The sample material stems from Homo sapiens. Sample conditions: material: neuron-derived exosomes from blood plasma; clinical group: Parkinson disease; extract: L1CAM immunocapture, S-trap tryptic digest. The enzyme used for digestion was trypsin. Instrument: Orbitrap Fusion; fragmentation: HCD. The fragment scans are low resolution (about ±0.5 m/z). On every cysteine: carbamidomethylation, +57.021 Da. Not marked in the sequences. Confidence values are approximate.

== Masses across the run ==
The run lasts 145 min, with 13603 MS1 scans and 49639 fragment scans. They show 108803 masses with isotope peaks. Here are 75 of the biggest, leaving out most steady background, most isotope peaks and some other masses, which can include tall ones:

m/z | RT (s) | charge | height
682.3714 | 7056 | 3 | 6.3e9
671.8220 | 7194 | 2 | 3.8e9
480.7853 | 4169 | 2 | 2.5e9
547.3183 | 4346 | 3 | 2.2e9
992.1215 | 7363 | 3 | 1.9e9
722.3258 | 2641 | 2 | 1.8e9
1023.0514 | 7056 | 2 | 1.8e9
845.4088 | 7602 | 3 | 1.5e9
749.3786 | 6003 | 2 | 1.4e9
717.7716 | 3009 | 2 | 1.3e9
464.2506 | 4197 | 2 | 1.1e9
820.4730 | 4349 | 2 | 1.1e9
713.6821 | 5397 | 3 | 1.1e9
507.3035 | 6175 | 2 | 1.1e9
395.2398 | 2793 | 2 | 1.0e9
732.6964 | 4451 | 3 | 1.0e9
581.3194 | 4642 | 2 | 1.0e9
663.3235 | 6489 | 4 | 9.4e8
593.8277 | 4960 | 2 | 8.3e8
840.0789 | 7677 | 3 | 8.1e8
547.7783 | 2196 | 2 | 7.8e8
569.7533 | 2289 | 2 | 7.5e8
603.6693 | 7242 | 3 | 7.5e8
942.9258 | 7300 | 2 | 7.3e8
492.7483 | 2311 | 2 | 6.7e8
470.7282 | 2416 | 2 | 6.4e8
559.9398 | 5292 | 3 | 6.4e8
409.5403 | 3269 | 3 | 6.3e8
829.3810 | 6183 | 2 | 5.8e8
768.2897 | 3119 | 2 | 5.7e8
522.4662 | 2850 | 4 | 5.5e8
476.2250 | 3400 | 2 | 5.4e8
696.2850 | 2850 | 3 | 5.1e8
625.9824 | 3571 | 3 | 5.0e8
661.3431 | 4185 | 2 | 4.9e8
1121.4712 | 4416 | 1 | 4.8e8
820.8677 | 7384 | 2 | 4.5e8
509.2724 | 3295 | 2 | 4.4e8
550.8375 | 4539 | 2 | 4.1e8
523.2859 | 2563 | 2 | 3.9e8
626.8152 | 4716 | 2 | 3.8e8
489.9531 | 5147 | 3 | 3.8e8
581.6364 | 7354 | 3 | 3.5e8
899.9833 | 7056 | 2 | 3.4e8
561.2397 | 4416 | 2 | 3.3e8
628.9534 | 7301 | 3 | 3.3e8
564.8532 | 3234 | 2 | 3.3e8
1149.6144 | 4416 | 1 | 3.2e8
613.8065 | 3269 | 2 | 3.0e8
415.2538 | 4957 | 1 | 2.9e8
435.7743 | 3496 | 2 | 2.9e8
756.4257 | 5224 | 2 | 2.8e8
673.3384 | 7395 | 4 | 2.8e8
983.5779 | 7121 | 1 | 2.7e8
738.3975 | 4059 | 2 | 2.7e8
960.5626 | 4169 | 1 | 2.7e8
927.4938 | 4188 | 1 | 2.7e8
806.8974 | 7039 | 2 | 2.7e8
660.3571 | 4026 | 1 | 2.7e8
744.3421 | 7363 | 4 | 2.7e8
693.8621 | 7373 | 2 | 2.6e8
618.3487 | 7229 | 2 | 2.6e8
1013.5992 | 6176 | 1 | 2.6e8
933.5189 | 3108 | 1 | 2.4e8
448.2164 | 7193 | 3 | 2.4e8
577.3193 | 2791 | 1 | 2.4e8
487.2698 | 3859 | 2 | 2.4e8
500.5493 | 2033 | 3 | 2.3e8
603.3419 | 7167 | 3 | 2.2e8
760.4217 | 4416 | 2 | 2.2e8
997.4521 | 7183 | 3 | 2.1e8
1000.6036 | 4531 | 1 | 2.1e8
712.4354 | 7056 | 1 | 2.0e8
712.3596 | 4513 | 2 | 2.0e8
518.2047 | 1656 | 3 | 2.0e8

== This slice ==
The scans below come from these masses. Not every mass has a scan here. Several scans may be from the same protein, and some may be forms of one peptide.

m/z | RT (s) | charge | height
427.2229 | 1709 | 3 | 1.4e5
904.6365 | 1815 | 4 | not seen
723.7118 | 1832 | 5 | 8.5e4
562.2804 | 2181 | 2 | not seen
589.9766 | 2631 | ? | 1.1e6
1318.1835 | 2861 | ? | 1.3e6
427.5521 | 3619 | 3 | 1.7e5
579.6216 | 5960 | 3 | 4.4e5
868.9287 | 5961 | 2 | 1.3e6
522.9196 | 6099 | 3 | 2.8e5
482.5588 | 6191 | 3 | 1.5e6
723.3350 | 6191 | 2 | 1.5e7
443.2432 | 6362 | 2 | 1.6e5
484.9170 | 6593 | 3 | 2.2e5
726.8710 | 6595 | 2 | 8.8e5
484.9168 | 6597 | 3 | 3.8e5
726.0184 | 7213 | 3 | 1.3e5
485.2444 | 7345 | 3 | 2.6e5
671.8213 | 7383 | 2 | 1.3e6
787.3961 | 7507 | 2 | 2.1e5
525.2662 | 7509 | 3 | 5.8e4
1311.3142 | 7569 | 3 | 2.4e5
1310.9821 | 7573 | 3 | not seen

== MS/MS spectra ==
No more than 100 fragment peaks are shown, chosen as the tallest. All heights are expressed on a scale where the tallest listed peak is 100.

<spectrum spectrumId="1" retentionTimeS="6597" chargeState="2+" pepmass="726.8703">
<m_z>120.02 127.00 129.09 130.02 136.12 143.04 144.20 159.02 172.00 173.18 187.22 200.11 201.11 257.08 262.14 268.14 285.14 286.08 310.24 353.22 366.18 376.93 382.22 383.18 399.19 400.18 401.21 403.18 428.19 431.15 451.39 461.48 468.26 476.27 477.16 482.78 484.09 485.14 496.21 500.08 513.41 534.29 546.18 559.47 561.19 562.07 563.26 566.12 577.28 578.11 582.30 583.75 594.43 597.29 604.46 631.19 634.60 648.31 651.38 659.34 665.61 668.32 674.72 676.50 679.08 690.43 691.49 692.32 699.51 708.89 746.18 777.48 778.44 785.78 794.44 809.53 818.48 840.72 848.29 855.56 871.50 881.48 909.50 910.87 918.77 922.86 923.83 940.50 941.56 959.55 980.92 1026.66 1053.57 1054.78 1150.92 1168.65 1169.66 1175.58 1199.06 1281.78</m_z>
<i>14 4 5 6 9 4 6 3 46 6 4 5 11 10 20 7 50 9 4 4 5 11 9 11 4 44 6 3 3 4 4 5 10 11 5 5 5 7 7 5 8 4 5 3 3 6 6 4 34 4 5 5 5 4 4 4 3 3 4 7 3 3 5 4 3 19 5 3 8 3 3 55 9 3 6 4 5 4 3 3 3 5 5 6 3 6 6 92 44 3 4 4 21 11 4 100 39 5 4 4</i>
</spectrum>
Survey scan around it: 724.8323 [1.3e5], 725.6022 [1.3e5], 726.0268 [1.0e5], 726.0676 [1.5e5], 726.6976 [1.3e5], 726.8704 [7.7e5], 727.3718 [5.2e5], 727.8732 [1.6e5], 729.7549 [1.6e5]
Peak labels: 262.14 (y2 +SR), 476.27 (y4 +VD), 577.28 (y5 +T), 690.43 (y6 +L), 777.48 (y7 +S), 940.50 (y8 +Y), 1053.57 (y9 +I), 1168.65 (y10 +D), 172.00 (b2 +NG), 285.14 (b3 +I), 400.18 (b4 +D), 513.41 (b5 +I), 268.14 (b3-NH3), 382.22 (b4-H2O), 383.18 (b4-NH3), 496.21 (b5-NH3), 659.34 (b6-NH3), 959.55 (b9-H2O), 257.08 (a3), 648.31 (a6), 136.12 (immonium Y), 401.21 (b4 isotope), 578.11 (y5 isotope), 691.49 (y6 isotope), 778.44 (y7 isotope), 941.56 (y8 isotope), 1169.66 (y10 isotope)
Top hit: NGIDIYSLTVDSR
Chance of being right: 0.99
Source protein: Inter-alpha-trypsin inhibitor heavy chain H4 (ITIH4, Q14624)

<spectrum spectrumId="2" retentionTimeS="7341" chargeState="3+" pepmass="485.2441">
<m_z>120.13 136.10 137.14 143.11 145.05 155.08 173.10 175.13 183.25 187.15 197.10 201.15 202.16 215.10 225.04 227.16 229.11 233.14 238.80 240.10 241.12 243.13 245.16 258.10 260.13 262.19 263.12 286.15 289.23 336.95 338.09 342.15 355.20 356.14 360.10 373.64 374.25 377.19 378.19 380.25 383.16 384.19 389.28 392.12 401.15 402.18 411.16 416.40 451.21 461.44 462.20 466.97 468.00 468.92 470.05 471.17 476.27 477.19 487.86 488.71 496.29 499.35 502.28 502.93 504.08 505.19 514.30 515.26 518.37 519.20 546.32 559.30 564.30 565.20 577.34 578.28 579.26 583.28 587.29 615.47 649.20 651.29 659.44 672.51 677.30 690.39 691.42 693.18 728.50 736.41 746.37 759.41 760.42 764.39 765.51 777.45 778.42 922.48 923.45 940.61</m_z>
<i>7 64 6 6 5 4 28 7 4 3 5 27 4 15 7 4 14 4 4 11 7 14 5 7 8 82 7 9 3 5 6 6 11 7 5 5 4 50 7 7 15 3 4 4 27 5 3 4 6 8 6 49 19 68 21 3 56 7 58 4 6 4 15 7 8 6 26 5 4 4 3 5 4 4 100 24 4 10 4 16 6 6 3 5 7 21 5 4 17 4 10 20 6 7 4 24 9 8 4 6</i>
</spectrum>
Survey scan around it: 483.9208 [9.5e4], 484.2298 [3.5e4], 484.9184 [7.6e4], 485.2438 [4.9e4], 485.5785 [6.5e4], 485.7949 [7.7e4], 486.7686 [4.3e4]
Compared with scan 1, the neutral mass is about 0.98 Da heavier. Shared peaks include that scan's y2, y4, y5, y6, y7 and y8.
Peak labels: 175.13 (y1 +R), 262.19 (y2 +S), 377.19 (y3 +D), 476.27 (y4 +V), 577.34 (y5 +T), 690.39 (y6 +L), 777.45 (y7 +S), 389.28 (y7²⁺), 940.61 (y8 +Y), 173.10 (b2 +N(+0.98)G), 286.15 (b3 +I), 401.15 (b4 +D), 201.15 (b4²⁺), 514.30 (b5 +I), 677.30 (b6 +Y), 764.39 (b7 +S), 559.30 (y5-H2O), 759.41 (y7-H2O), 922.48 (y8-H2O), 155.08 (b2-H2O), 496.29 (b5-H2O), 746.37 (b7-H2O), 145.05 (a2), 383.16 (b4-H2O or b7²⁺), 136.10 (immonium Y), 378.19 (y3 isotope), 402.18 (b4 isotope), 477.19 (y4 isotope), 515.26 (b5 isotope), 578.28 (y5 isotope), 691.42 (y6 isotope), 765.51 (b7 isotope), 778.42 (y7 isotope)
Top hit: N(+0.98)GIDIYSLTVDSR
Chance of being right: 0.98
Source protein: Inter-alpha-trypsin inhibitor heavy chain H4 (ITIH4, Q14624)

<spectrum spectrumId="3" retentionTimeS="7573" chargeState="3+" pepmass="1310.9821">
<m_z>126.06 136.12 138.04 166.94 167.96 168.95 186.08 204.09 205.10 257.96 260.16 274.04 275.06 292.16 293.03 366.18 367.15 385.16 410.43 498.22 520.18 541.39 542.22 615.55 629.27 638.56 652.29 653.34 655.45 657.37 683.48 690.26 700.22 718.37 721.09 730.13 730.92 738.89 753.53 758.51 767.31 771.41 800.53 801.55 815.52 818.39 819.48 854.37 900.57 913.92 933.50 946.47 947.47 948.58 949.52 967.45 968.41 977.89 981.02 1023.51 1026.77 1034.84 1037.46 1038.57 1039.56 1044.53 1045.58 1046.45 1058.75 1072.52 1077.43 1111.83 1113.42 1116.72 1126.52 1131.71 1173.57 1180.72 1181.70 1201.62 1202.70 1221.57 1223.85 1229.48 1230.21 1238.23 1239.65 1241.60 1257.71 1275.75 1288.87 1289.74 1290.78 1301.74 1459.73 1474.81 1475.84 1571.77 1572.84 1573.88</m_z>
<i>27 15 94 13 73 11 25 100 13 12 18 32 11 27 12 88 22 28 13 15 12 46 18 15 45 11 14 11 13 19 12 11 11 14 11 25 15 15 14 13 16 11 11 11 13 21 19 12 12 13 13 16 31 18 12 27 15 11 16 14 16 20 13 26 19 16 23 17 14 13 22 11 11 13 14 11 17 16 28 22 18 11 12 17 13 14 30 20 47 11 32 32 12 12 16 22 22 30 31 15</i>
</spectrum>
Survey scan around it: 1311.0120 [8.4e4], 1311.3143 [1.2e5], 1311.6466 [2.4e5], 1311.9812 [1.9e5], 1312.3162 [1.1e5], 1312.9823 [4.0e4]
Peak labels: 260.16 (y2 +IK), 541.39 (y5 +PAI), 655.45 (y6 +N), 818.39 (y7 +Y), 946.47 (y8 +Q), 1045.58 (y9 +V), 1116.72 (y10 +A), 1288.87 (y12 +GD), 1474.81 (y13 +W), 1180.72 (y21²⁺), 1301.74 (y23²⁺ +EL), 186.08 (b3 +GGA), 652.29 (b7), 854.37 (b9 +TT), 967.45 (b10 +L), 1038.57 (b11 +A), 1201.62 (b12 +Y), 730.13 (b14²⁺ +QE), 1571.77 (b15 +L), 1173.57 (a12), 136.12 (immonium Y), 542.22 (y5 isotope), 968.41 (b10 isotope), 1039.56 (b11 isotope), 1046.45 (y9 isotope), 1202.70 (b12 isotope), 1289.74 (y12 isotope), 1475.84 (y13 isotope), 1572.84 (b15 isotope)
Top hit: GGASEHITTLAYQELPTADLMQEWGDAVQYNPAIIK
Chance of being right: 0.99
Source protein: Complement component C8 beta chain (C8B, P07358)

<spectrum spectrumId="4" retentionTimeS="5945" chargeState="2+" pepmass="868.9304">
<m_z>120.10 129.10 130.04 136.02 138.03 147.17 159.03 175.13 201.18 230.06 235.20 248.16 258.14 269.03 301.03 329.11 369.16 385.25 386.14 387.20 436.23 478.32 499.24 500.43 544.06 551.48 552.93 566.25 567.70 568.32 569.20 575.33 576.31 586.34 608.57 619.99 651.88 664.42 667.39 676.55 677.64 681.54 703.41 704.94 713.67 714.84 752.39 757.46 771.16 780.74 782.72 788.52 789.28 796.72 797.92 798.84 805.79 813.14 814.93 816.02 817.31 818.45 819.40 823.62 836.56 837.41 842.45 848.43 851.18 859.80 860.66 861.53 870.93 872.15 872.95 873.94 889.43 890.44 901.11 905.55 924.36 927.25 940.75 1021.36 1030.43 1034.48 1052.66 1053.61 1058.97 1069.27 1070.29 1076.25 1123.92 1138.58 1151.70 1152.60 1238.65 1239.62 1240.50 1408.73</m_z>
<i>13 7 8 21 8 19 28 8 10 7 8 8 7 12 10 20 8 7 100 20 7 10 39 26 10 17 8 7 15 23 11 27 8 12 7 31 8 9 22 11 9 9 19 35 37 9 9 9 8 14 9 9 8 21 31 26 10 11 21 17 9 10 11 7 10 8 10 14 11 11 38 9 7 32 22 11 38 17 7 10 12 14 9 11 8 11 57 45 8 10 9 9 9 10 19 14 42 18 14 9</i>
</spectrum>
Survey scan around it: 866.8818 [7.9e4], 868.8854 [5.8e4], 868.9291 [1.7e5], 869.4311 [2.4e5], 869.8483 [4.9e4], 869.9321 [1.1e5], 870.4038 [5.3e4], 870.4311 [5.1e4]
Peak labels: 147.17 (y1 +K), 248.16 (y2 +T), 478.32 (y4 +ET), 575.33 (y5 +P), 703.41 (y6 +K), 818.45 (y7 +D), 889.43 (y8 +A), 1052.66 (y9 +Y), 1151.70 (y10 +V), 1238.65 (y11 +S), 619.99 (y11²⁺), 676.55 (y12²⁺ +L), 1408.73 (y13 +G), 704.94 (y13²⁺), 797.92 (y14²⁺ +W), 329.11 (b2 +(+27.99)-NW), 386.14 (b3 +G), 499.24 (b4 +L), 586.34 (b5 +S), 848.43 (b7 +VY), 1034.48 (b9 +AD), 129.10 (y1-H2O), 230.06 (y2-H2O), 436.23 (y8-H2O²⁺), 369.16 (b3-NH3), 568.32 (b5-H2O), 667.39 (b6-H2O or y12-H2O²⁺), 859.80 (prec-H2O²⁺), 136.02 (immonium Y), 159.03 (immonium W), 387.20 (b3 isotope), 890.44 (y8 isotope), 1053.61 (y9 isotope), 1152.60 (y10 isotope), 1239.62 (y11 isotope)
Top hit: (+27.99)-NWGLSVYADKPETTK
Chance of being right: 0.90
Source protein: Alpha-1-acid glycoprotein 1 (ORM1, P02763)

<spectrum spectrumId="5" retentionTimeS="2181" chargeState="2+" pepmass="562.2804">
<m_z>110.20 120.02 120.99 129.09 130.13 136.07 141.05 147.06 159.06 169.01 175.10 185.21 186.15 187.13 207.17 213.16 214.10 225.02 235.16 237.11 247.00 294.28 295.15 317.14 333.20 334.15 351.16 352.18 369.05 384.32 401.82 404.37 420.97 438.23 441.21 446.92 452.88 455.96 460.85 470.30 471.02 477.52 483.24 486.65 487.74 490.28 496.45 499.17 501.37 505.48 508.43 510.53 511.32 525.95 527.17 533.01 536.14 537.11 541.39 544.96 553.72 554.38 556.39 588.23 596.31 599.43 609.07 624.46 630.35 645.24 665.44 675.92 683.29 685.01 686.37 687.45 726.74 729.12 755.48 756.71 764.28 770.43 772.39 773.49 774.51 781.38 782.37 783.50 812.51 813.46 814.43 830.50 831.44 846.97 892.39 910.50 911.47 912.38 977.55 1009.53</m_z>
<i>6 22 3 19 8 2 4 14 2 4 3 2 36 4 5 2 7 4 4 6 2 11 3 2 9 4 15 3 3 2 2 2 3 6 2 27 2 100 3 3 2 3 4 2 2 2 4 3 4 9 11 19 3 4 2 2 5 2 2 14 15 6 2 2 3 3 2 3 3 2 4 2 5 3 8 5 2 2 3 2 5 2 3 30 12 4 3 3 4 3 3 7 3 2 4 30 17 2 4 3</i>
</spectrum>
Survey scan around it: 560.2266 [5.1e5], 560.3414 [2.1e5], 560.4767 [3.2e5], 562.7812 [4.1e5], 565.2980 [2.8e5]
Peak labels: 147.06 (y1 +K), 294.28 (y2 +F), 441.21 (y3 +F), 686.37 (y6 +GST), 773.49 (y7 +S), 910.50 (y8 +H), 455.96 (y8²⁺), 1009.53 (y9 +V), 505.48 (y9²⁺), 214.10 (b2 +NV), 351.16 (b3 +H), 438.23 (b4 +S), 683.29 (b7 +GST), 977.55 (b9 +FF), 129.09 (y1-H2O), 755.48 (y7-H2O), 446.92 (y8-H2O²⁺), 333.20 (b3-H2O), 186.15 (a2), 120.02 (immonium F), 352.18 (b3 isotope), 774.51 (y7 isotope), 911.47 (y8 isotope)
Top hit: NVHSGSTFFK
Chance of being right: 0.99
Source protein: Inter-alpha-trypsin inhibitor heavy chain H4 (ITIH4, Q14624)

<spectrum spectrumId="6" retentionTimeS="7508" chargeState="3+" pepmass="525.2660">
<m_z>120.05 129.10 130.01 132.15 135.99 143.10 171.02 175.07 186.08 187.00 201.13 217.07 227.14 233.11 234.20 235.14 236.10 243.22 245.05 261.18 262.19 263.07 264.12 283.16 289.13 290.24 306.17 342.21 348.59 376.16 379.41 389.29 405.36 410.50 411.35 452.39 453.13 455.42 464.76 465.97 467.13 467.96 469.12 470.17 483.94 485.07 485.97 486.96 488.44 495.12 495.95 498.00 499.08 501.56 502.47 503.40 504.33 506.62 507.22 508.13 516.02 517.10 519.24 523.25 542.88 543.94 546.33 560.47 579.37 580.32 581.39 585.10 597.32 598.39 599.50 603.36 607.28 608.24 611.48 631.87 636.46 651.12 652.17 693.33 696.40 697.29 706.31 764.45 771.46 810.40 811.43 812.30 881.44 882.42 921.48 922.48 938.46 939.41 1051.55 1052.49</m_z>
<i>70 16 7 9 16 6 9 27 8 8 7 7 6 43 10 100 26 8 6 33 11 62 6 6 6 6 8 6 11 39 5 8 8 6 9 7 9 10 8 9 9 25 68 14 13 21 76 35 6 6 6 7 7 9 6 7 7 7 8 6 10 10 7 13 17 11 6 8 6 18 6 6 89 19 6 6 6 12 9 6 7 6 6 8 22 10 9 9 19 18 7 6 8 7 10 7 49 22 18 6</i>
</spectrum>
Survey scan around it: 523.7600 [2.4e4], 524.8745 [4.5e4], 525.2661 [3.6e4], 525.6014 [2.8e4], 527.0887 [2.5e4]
Peak labels: 175.07 (y1 +R), 306.17 (y2 +M), 469.12 (y3 +Y), 597.32 (y4 +Q), 696.40 (y5 +V), 810.40 (y6 +N), 881.44 (y7 +A), 938.46 (y8 +G), 1051.55 (y9 +L), 263.07 (b2 +DF), 376.16 (b3 +L), 523.25 (b4 +F), 636.46 (b5 +L), 693.33 (b6 +G), 764.45 (b7 +A), 289.13 (y2-NH3), 921.48 (y8-NH3), 235.14 (a2), 120.05 (immonium F), 135.99 (immonium Y), 470.17 (y3 isotope), 598.39 (y4 isotope), 697.29 (y5 isotope), 811.43 (y6 isotope), 922.48 (y8-NH3 isotope), 939.41 (y8 isotope), 1052.49 (y9 isotope)
Top hit: DFLFLGANVQYMR
Chance of being right: 0.99
Source protein: Lipopolysaccharide-binding protein (LBP, P18428)

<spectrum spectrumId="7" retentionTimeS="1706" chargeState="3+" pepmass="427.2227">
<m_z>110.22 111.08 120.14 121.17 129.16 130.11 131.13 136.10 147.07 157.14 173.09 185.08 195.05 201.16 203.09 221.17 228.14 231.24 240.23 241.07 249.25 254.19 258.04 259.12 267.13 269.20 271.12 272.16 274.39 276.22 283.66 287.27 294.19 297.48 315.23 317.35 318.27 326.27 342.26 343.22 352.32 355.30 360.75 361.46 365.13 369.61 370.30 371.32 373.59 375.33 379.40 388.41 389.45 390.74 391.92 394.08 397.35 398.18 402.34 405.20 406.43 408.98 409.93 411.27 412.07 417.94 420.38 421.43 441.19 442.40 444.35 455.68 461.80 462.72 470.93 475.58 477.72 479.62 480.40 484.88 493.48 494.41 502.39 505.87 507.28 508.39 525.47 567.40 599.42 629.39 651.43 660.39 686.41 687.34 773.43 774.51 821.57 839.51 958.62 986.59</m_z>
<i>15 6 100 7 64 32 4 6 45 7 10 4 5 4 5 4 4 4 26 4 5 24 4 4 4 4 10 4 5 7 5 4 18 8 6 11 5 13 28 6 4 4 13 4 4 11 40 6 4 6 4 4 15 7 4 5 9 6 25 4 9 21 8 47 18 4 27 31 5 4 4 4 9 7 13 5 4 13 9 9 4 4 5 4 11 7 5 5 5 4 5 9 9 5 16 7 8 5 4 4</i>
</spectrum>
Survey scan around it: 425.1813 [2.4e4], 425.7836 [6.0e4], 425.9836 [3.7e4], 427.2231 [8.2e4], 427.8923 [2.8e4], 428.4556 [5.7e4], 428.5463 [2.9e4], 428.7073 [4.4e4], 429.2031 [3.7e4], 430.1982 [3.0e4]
Against scan 5, the neutral mass is about 156.10 Da heavier. Shared peaks include that scan's y1, y2, y3, y6 and y7. Shifted by that mass: scan 5's b3 to 507.28 (b4 here), b7 to 839.51 (b8 here).
Peak labels: 147.07 (y1 +K), 294.19 (y2 +F), 441.19 (y3 +F), 629.39 (y5 +ST), 315.23 (y5²⁺), 686.41 (y6 +G), 773.43 (y7 +S), 271.12 (b2 +RN), 507.28 (b4 +VH), 651.43 (b6 +SG), 326.27 (b6²⁺), 839.51 (b8 +ST), 420.38 (b8²⁺), 986.59 (b9 +F), 276.22 (y2-H2O), 317.35 (b6-H2O²⁺), 360.75 (b7-H2O²⁺), 411.27 (b8-H2O²⁺), 484.88 (b9-H2O²⁺), 129.16 (a1), 342.26 (a3), 254.19 (b4²⁺ or b2-NH3), 421.43 (prec-H2O³⁺), 110.22 (immonium H), 120.14 (immonium F), 687.34 (y6 isotope), 774.51 (y7 isotope)
Top hit: RNVHSGSTFFK
Chance of being right: 0.99
Source protein: Inter-alpha-trypsin inhibitor heavy chain H4 (ITIH4, Q14624)

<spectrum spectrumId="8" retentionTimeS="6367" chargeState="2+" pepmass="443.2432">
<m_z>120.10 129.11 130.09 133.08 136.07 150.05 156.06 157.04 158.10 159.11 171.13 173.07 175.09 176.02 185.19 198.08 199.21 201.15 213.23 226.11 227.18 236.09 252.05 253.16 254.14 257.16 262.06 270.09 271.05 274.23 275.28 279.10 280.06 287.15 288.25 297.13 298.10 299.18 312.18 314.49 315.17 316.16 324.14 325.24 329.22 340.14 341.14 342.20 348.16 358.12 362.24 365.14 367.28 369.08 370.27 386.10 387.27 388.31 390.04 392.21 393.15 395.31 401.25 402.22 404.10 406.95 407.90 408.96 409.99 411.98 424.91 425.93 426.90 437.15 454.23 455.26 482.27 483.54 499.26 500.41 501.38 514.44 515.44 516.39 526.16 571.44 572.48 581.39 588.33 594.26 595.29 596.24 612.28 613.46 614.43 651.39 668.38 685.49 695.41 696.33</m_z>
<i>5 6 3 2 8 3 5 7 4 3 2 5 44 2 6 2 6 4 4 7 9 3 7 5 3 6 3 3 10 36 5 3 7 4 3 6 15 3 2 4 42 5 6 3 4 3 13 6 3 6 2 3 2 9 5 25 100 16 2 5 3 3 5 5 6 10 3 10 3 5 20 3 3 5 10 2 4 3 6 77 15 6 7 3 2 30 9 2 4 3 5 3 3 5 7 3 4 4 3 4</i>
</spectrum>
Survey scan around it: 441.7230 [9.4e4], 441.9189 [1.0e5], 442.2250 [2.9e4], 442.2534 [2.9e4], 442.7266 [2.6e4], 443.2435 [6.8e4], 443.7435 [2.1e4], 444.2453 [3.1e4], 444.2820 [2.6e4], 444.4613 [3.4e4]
Peak labels: 175.09 (y1 +R), 387.27 (y3 +PD), 500.41 (y4 +L), 271.05 (b3 +KAA), 386.10 (b4 +D), 499.26 (b5 +L), 369.08 (b4-NH3 or y3-H2O), 388.31 (y3 isotope), 501.38 (y4 isotope)
Top hit: KAADLPDR
Chance of being right: 0.95
Source protein: Sodium- and chloride-dependent GABA transporter 1 (SLC6A1, P30531)

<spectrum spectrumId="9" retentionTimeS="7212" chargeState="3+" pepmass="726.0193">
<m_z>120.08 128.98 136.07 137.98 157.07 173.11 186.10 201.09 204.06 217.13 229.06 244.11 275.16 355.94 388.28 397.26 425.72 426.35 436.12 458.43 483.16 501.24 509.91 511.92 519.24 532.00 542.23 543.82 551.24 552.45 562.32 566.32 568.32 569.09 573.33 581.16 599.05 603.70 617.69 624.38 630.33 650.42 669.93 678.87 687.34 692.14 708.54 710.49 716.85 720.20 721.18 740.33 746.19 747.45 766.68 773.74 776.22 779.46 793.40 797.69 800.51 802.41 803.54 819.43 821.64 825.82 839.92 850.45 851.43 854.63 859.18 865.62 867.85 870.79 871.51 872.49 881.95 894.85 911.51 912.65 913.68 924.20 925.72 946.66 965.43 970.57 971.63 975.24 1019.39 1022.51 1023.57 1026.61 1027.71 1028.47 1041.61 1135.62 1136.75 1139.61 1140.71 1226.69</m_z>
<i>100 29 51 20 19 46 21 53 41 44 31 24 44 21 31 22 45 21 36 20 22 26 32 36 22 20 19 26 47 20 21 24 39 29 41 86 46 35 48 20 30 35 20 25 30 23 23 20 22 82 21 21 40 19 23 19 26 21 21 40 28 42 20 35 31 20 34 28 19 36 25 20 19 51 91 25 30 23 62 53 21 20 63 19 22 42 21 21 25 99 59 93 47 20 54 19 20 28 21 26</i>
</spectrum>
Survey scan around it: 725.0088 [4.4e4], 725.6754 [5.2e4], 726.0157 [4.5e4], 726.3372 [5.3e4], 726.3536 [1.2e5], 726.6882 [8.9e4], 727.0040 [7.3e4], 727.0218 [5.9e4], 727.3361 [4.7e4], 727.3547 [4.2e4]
Peak labels: 793.40 (y6), 850.45 (y7 +G), 425.72 (y7²⁺), 965.43 (y8 +D), 1022.51 (y9 +G), 511.92 (y9²⁺), 1135.62 (y10 +L), 568.32 (y10²⁺), 603.70 (y11²⁺ +A), 746.19 (y14²⁺ +NAV), 802.41 (y15²⁺ +L), 630.33 (y17³⁺ +FH), 573.33 (b4), 800.51 (b6 +LN), 970.57 (b8 +AV), 1041.61 (b9 +A), 581.16 (y16³⁺ or b16³⁺), 870.79 (y16²⁺ or b16²⁺), 720.20 (prec-H2O³⁺), 120.08 (immonium F), 136.07 (immonium Y), 851.43 (y7 isotope), 971.63 (b8 isotope), 1023.57 (y9 isotope)
Top hit: (+27.99)-IFFHLNAVALGDGGHYTCR
Chance of being right: 0.80
Source protein: Alpha-1B-glycoprotein (A1BG, P04217), if the peptide is right

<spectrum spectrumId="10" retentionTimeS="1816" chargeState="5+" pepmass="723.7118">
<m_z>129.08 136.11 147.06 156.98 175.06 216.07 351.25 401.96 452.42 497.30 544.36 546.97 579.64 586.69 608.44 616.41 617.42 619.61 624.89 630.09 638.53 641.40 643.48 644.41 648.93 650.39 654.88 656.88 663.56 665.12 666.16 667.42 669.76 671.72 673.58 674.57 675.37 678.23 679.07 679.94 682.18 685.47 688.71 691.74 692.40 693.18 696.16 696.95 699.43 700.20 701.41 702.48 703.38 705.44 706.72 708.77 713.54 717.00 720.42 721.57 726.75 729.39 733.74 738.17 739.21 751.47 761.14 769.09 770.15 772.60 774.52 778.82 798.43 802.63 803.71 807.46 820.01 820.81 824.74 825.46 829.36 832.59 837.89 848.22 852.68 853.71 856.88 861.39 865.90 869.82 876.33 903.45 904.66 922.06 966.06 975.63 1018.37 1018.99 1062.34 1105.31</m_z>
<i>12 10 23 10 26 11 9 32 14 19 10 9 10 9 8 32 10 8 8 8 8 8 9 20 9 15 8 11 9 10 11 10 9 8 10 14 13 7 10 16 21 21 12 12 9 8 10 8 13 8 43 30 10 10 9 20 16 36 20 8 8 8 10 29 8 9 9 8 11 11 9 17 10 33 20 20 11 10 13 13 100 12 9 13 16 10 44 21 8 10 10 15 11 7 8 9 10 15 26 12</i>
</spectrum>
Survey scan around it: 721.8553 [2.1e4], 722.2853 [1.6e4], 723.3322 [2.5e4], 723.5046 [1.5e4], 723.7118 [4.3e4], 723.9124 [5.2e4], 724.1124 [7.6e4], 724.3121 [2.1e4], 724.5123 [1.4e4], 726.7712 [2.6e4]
Peak labels: 497.30 (y4), 644.41 (y5 +F), 701.41 (y6 +G), 802.63 (y7 +T), 401.96 (y7²⁺), 903.45 (y8 +T), 1062.34 (y21²⁺), 922.06 (y28³⁺), 667.42 (b6), 147.06 (a2), 175.06 (b2 or y1), 720.42 (prec-H2O⁵⁺), 136.11 (immonium Y), 803.71 (y7 isotope)
Top hit: SSQSNYGQHGSGSSQSSGYGQHGSSSGQTTGFGQHR
Chance of being right: 0.99
Source protein: Filaggrin-2 (FLG2, Q5D862), a common contaminant

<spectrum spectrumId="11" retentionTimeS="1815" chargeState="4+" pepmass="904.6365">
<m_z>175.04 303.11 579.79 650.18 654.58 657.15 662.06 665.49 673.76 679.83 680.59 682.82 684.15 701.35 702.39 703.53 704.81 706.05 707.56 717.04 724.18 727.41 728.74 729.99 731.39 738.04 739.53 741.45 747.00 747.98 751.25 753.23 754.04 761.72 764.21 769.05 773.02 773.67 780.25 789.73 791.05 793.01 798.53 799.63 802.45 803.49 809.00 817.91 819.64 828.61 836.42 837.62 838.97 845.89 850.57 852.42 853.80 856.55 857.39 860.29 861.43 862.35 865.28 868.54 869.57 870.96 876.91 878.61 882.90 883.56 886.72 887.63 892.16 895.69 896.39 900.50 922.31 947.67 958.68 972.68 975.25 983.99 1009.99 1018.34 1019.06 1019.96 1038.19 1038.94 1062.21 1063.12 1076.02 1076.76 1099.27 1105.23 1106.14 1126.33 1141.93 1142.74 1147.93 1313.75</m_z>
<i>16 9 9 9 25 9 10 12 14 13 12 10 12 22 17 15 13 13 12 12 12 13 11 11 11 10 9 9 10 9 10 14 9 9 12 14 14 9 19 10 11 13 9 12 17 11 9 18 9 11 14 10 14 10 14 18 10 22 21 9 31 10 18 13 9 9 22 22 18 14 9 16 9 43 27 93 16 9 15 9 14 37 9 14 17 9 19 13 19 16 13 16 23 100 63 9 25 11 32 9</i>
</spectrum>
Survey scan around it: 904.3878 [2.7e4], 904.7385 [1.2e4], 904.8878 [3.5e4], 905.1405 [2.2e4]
Peak labels: 701.35 (y6), 802.45 (y7 +T), 975.25 (y19²⁺), 1062.21 (y21²⁺ +SS), 1126.33 (y22²⁺ +Q), 1313.75 (y27²⁺), 303.11 (b3 +SSQ), 852.42 (b8), 682.82 (b14²⁺), 747.00 (b15²⁺ +Q), 972.68 (b20²⁺), 1105.23 (b22²⁺ +QH), 175.04 (b2 or y1), 1147.93 (y34³⁺ or b35³⁺), 803.49 (y7 isotope)
Top hit: SSQSNYGQHGSGSSQSSGYGQHGSSSGQTTGFGQHR via the M+1 peak
Chance of being right: 0.70
Alternative assignments: SSQSNYGQHGSGSSQSSGYGQHGSSSGQ(+0.98)TTGFGQHR [0.05]
Either deamidation, or the instrument picked a heavier isotope.
Source protein: Filaggrin-2 (FLG2, Q5D862), a common contaminant, if the peptide is right

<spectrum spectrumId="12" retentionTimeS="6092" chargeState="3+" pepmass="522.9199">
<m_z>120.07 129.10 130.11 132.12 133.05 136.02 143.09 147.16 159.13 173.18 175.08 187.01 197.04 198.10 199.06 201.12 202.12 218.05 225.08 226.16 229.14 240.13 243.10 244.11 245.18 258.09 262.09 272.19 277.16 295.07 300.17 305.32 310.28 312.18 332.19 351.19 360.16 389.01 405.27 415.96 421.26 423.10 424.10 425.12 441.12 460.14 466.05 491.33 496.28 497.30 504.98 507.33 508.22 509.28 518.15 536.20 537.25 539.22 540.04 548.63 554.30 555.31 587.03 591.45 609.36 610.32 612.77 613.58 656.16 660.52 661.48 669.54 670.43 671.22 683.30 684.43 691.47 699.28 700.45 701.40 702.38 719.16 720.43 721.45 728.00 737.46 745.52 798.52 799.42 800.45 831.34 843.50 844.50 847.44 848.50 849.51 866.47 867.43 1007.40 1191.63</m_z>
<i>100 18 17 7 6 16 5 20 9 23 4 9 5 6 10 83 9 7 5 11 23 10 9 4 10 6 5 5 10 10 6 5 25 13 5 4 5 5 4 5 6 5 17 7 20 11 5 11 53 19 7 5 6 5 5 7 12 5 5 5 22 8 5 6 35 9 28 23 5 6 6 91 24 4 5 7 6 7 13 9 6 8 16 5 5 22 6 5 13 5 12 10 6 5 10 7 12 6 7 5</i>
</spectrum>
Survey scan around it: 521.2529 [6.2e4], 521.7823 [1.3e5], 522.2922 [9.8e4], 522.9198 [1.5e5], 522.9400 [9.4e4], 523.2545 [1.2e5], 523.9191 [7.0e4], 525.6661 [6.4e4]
Peak labels: -
Top hit: unassigned

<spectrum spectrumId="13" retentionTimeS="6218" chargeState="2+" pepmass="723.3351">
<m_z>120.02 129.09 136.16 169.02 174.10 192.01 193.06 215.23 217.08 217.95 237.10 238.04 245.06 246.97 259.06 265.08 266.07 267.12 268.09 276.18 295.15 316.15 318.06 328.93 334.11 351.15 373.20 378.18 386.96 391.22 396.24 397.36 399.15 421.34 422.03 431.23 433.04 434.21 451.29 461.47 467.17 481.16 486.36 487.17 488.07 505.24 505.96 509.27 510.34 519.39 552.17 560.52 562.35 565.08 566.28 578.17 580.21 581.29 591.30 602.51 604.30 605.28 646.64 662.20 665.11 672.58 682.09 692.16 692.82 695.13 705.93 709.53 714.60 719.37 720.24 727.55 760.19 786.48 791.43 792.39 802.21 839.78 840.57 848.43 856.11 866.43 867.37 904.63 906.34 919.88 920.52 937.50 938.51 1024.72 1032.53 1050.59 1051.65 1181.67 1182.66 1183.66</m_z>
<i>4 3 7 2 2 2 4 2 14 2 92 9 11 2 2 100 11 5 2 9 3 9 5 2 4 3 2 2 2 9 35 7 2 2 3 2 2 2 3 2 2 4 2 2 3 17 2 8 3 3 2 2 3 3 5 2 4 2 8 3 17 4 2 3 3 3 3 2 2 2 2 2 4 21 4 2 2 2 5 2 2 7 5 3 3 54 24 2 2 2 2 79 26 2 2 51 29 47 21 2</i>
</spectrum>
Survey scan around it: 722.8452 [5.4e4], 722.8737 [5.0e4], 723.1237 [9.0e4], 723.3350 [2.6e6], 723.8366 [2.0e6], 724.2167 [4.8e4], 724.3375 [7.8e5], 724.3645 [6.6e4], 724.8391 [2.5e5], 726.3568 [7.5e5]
Peak labels: 276.18 (y2 +EK), 391.22 (y3 +D), 505.24 (y4 +N), 604.30 (y5 +V), 719.37 (y6 +D), 866.43 (y7 +F), 937.50 (y8 +A), 1050.59 (y9 +L), 1181.67 (y10 +M), 591.30 (y10²⁺), 265.08 (b2 +TY), 396.24 (b3 +M), 509.27 (b4 +L), 129.09 (y1-H2O), 487.17 (y4-H2O), 848.43 (y7-H2O), 920.52 (y8-NH3), 378.18 (b3-H2O), 562.35 (b5-H2O), 237.10 (a2), 120.02 (immonium F), 136.16 (immonium Y), 397.36 (b3 isotope), 510.34 (b4 isotope), 605.28 (y5 isotope), 720.24 (y6 isotope), 867.37 (y7 isotope), 938.51 (y8 isotope), 1051.65 (y9 isotope), 1182.66 (y10 isotope)
Top hit: TYMLAFDVNDEK
Chance of being right: 0.99
Source protein: Alpha-1-acid glycoprotein 1 (ORM1, P02763)

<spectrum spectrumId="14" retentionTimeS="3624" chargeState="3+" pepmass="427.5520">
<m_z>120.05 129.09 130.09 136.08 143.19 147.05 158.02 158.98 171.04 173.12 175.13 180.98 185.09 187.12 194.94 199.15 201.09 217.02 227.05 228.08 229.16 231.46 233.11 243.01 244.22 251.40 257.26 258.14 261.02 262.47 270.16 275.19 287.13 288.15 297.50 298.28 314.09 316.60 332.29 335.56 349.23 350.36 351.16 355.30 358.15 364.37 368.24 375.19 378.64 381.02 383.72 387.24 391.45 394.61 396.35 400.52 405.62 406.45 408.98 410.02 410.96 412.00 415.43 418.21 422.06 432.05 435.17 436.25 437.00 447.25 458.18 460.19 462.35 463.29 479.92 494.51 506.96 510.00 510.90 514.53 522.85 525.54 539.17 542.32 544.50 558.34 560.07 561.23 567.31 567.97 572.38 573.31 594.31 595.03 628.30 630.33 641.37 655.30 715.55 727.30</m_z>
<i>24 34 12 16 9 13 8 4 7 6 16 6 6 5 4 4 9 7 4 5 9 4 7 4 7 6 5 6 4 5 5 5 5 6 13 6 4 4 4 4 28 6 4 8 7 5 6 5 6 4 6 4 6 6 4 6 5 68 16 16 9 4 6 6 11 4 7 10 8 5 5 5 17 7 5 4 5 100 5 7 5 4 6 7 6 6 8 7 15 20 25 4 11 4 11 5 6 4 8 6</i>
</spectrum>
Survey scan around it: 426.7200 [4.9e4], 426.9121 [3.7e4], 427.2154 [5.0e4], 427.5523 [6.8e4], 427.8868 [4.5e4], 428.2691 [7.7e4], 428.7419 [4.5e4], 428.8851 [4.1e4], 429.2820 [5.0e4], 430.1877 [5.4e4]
Peak labels: 175.13 (y1 +R), 349.23 (y3 +SS), 462.35 (y4 +L), 436.25 (y8²⁺), 510.00 (y9²⁺ +F), 567.31 (y10²⁺ +N(+0.98)), 410.02 (b3 or b7²⁺), 350.36 (y3 isotope)
Top hit: M(+15.99)N(+0.98)FRPGVLSSR
Chance of being right: 0.95
Source protein: Inter-alpha-trypsin inhibitor heavy chain H4 (ITIH4, Q14624)

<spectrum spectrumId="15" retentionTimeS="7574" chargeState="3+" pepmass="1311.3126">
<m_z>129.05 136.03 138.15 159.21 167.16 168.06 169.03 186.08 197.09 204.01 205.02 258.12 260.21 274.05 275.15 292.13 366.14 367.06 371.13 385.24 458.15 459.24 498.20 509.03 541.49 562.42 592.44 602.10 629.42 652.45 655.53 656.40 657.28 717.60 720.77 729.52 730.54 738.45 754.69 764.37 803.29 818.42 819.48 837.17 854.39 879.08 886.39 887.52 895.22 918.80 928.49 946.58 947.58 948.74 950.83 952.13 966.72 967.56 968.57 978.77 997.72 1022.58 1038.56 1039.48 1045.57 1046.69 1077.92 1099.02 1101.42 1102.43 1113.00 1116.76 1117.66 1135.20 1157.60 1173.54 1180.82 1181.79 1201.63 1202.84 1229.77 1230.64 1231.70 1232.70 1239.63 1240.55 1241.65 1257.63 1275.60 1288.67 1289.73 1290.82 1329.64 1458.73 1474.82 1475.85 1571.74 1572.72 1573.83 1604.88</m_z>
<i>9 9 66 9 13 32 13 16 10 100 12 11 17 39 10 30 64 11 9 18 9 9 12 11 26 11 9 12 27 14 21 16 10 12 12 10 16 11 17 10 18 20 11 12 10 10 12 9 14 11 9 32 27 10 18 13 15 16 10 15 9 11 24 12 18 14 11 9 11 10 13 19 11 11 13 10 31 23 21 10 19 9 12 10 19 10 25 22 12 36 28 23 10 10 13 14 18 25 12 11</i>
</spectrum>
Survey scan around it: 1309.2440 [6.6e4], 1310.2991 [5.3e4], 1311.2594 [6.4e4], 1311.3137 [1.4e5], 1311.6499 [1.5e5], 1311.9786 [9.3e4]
Peak labels: 260.21 (y2 +IK), 541.49 (y5 +PAI), 655.53 (y6 +N), 818.42 (y7 +Y), 946.58 (y8 +Q), 1045.57 (y9 +V), 1116.76 (y10 +A), 1231.70 (y11 +D), 1288.67 (y12 +G), 1474.82 (y13 +W), 1180.82 (y21²⁺), 186.08 (b3 +GGA), 652.45 (b7), 854.39 (b9 +TT), 967.56 (b10 +L), 1038.56 (b11 +A), 1201.63 (b12 +Y), 1329.64 (b13 +Q), 1458.73 (b14 +E), 1571.74 (b15 +L), 978.77 (b19²⁺), 928.49 (y8-H2O), 168.06 (b3-H2O), 136.03 (immonium Y), 159.21 (immonium W), 819.48 (y7 isotope), 968.57 (b10 isotope), 1039.48 (b11 isotope), 1046.69 (y9 isotope), 1117.66 (y10 isotope), 1232.70 (y11 isotope), 1289.73 (y12 isotope), 1475.85 (y13 isotope)
Top hit: GGASEHITTLAYQELPTADLMQEWGDAVQYNPAIIK via the M+1 peak
Chance of being right: 0.85
Source protein: Complement component C8 beta chain (C8B, P07358)

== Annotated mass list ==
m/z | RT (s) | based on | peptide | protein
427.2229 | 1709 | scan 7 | RNVHSGSTFFK | ITIH4
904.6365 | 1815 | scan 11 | SSQSNYGQHGSGSSQSSGYGQHGSSSGQTTGFGQHR via the M+1 peak (uncertain) | FLG2, a contaminant, if the peptide is right
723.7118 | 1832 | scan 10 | SSQSNYGQHGSGSSQSSGYGQHGSSSGQTTGFGQHR | FLG2, a contaminant
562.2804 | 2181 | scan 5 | NVHSGSTFFK | ITIH4
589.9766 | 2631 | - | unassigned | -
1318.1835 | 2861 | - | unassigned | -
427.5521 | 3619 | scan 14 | M(+15.99)N(+0.98)FRPGVLSSR | ITIH4
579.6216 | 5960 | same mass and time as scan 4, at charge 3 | (+27.99)-NWGLSVYADKPETTK | ORM1
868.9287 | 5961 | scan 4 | (+27.99)-NWGLSVYADKPETTK | ORM1
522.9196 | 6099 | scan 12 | unassigned | -
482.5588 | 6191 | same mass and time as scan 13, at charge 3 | TYMLAFDVNDEK | ORM1
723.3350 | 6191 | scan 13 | TYMLAFDVNDEK | ORM1
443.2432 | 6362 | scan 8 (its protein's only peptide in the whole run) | KAADLPDR | SLC6A1 (rests on one peptide)
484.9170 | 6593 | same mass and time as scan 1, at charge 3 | NGIDIYSLTVDSR | ITIH4
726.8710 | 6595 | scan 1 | NGIDIYSLTVDSR | ITIH4
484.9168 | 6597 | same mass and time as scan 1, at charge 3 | NGIDIYSLTVDSR | ITIH4
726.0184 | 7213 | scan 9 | (+27.99)-IFFHLNAVALGDGGHYTCR (uncertain) | A1BG, if the peptide is right
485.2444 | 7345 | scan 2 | N(+0.98)GIDIYSLTVDSR | ITIH4
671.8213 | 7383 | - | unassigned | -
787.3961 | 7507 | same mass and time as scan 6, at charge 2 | DFLFLGANVQYMR | LBP
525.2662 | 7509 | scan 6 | DFLFLGANVQYMR | LBP
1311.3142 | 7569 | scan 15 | GGASEHITTLAYQELPTADLMQEWGDAVQYNPAIIK via the M+1 peak | C8B
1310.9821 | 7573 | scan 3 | GGASEHITTLAYQELPTADLMQEWGDAVQYNPAIIK | C8B

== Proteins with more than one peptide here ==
- Scans 1, 2, 5, 7 and 14: 4 peptides of Inter-alpha-trypsin inhibitor heavy chain H4 (ITIH4, Q14624). These scans cover residues 31-43, 616-626 and 658-668 of its 930 residues.
- Scans 4 and 13: 2 peptides of Alpha-1-acid glycoprotein 1 (ORM1, P02763). These scans cover residues 127-153 of its 201 residues.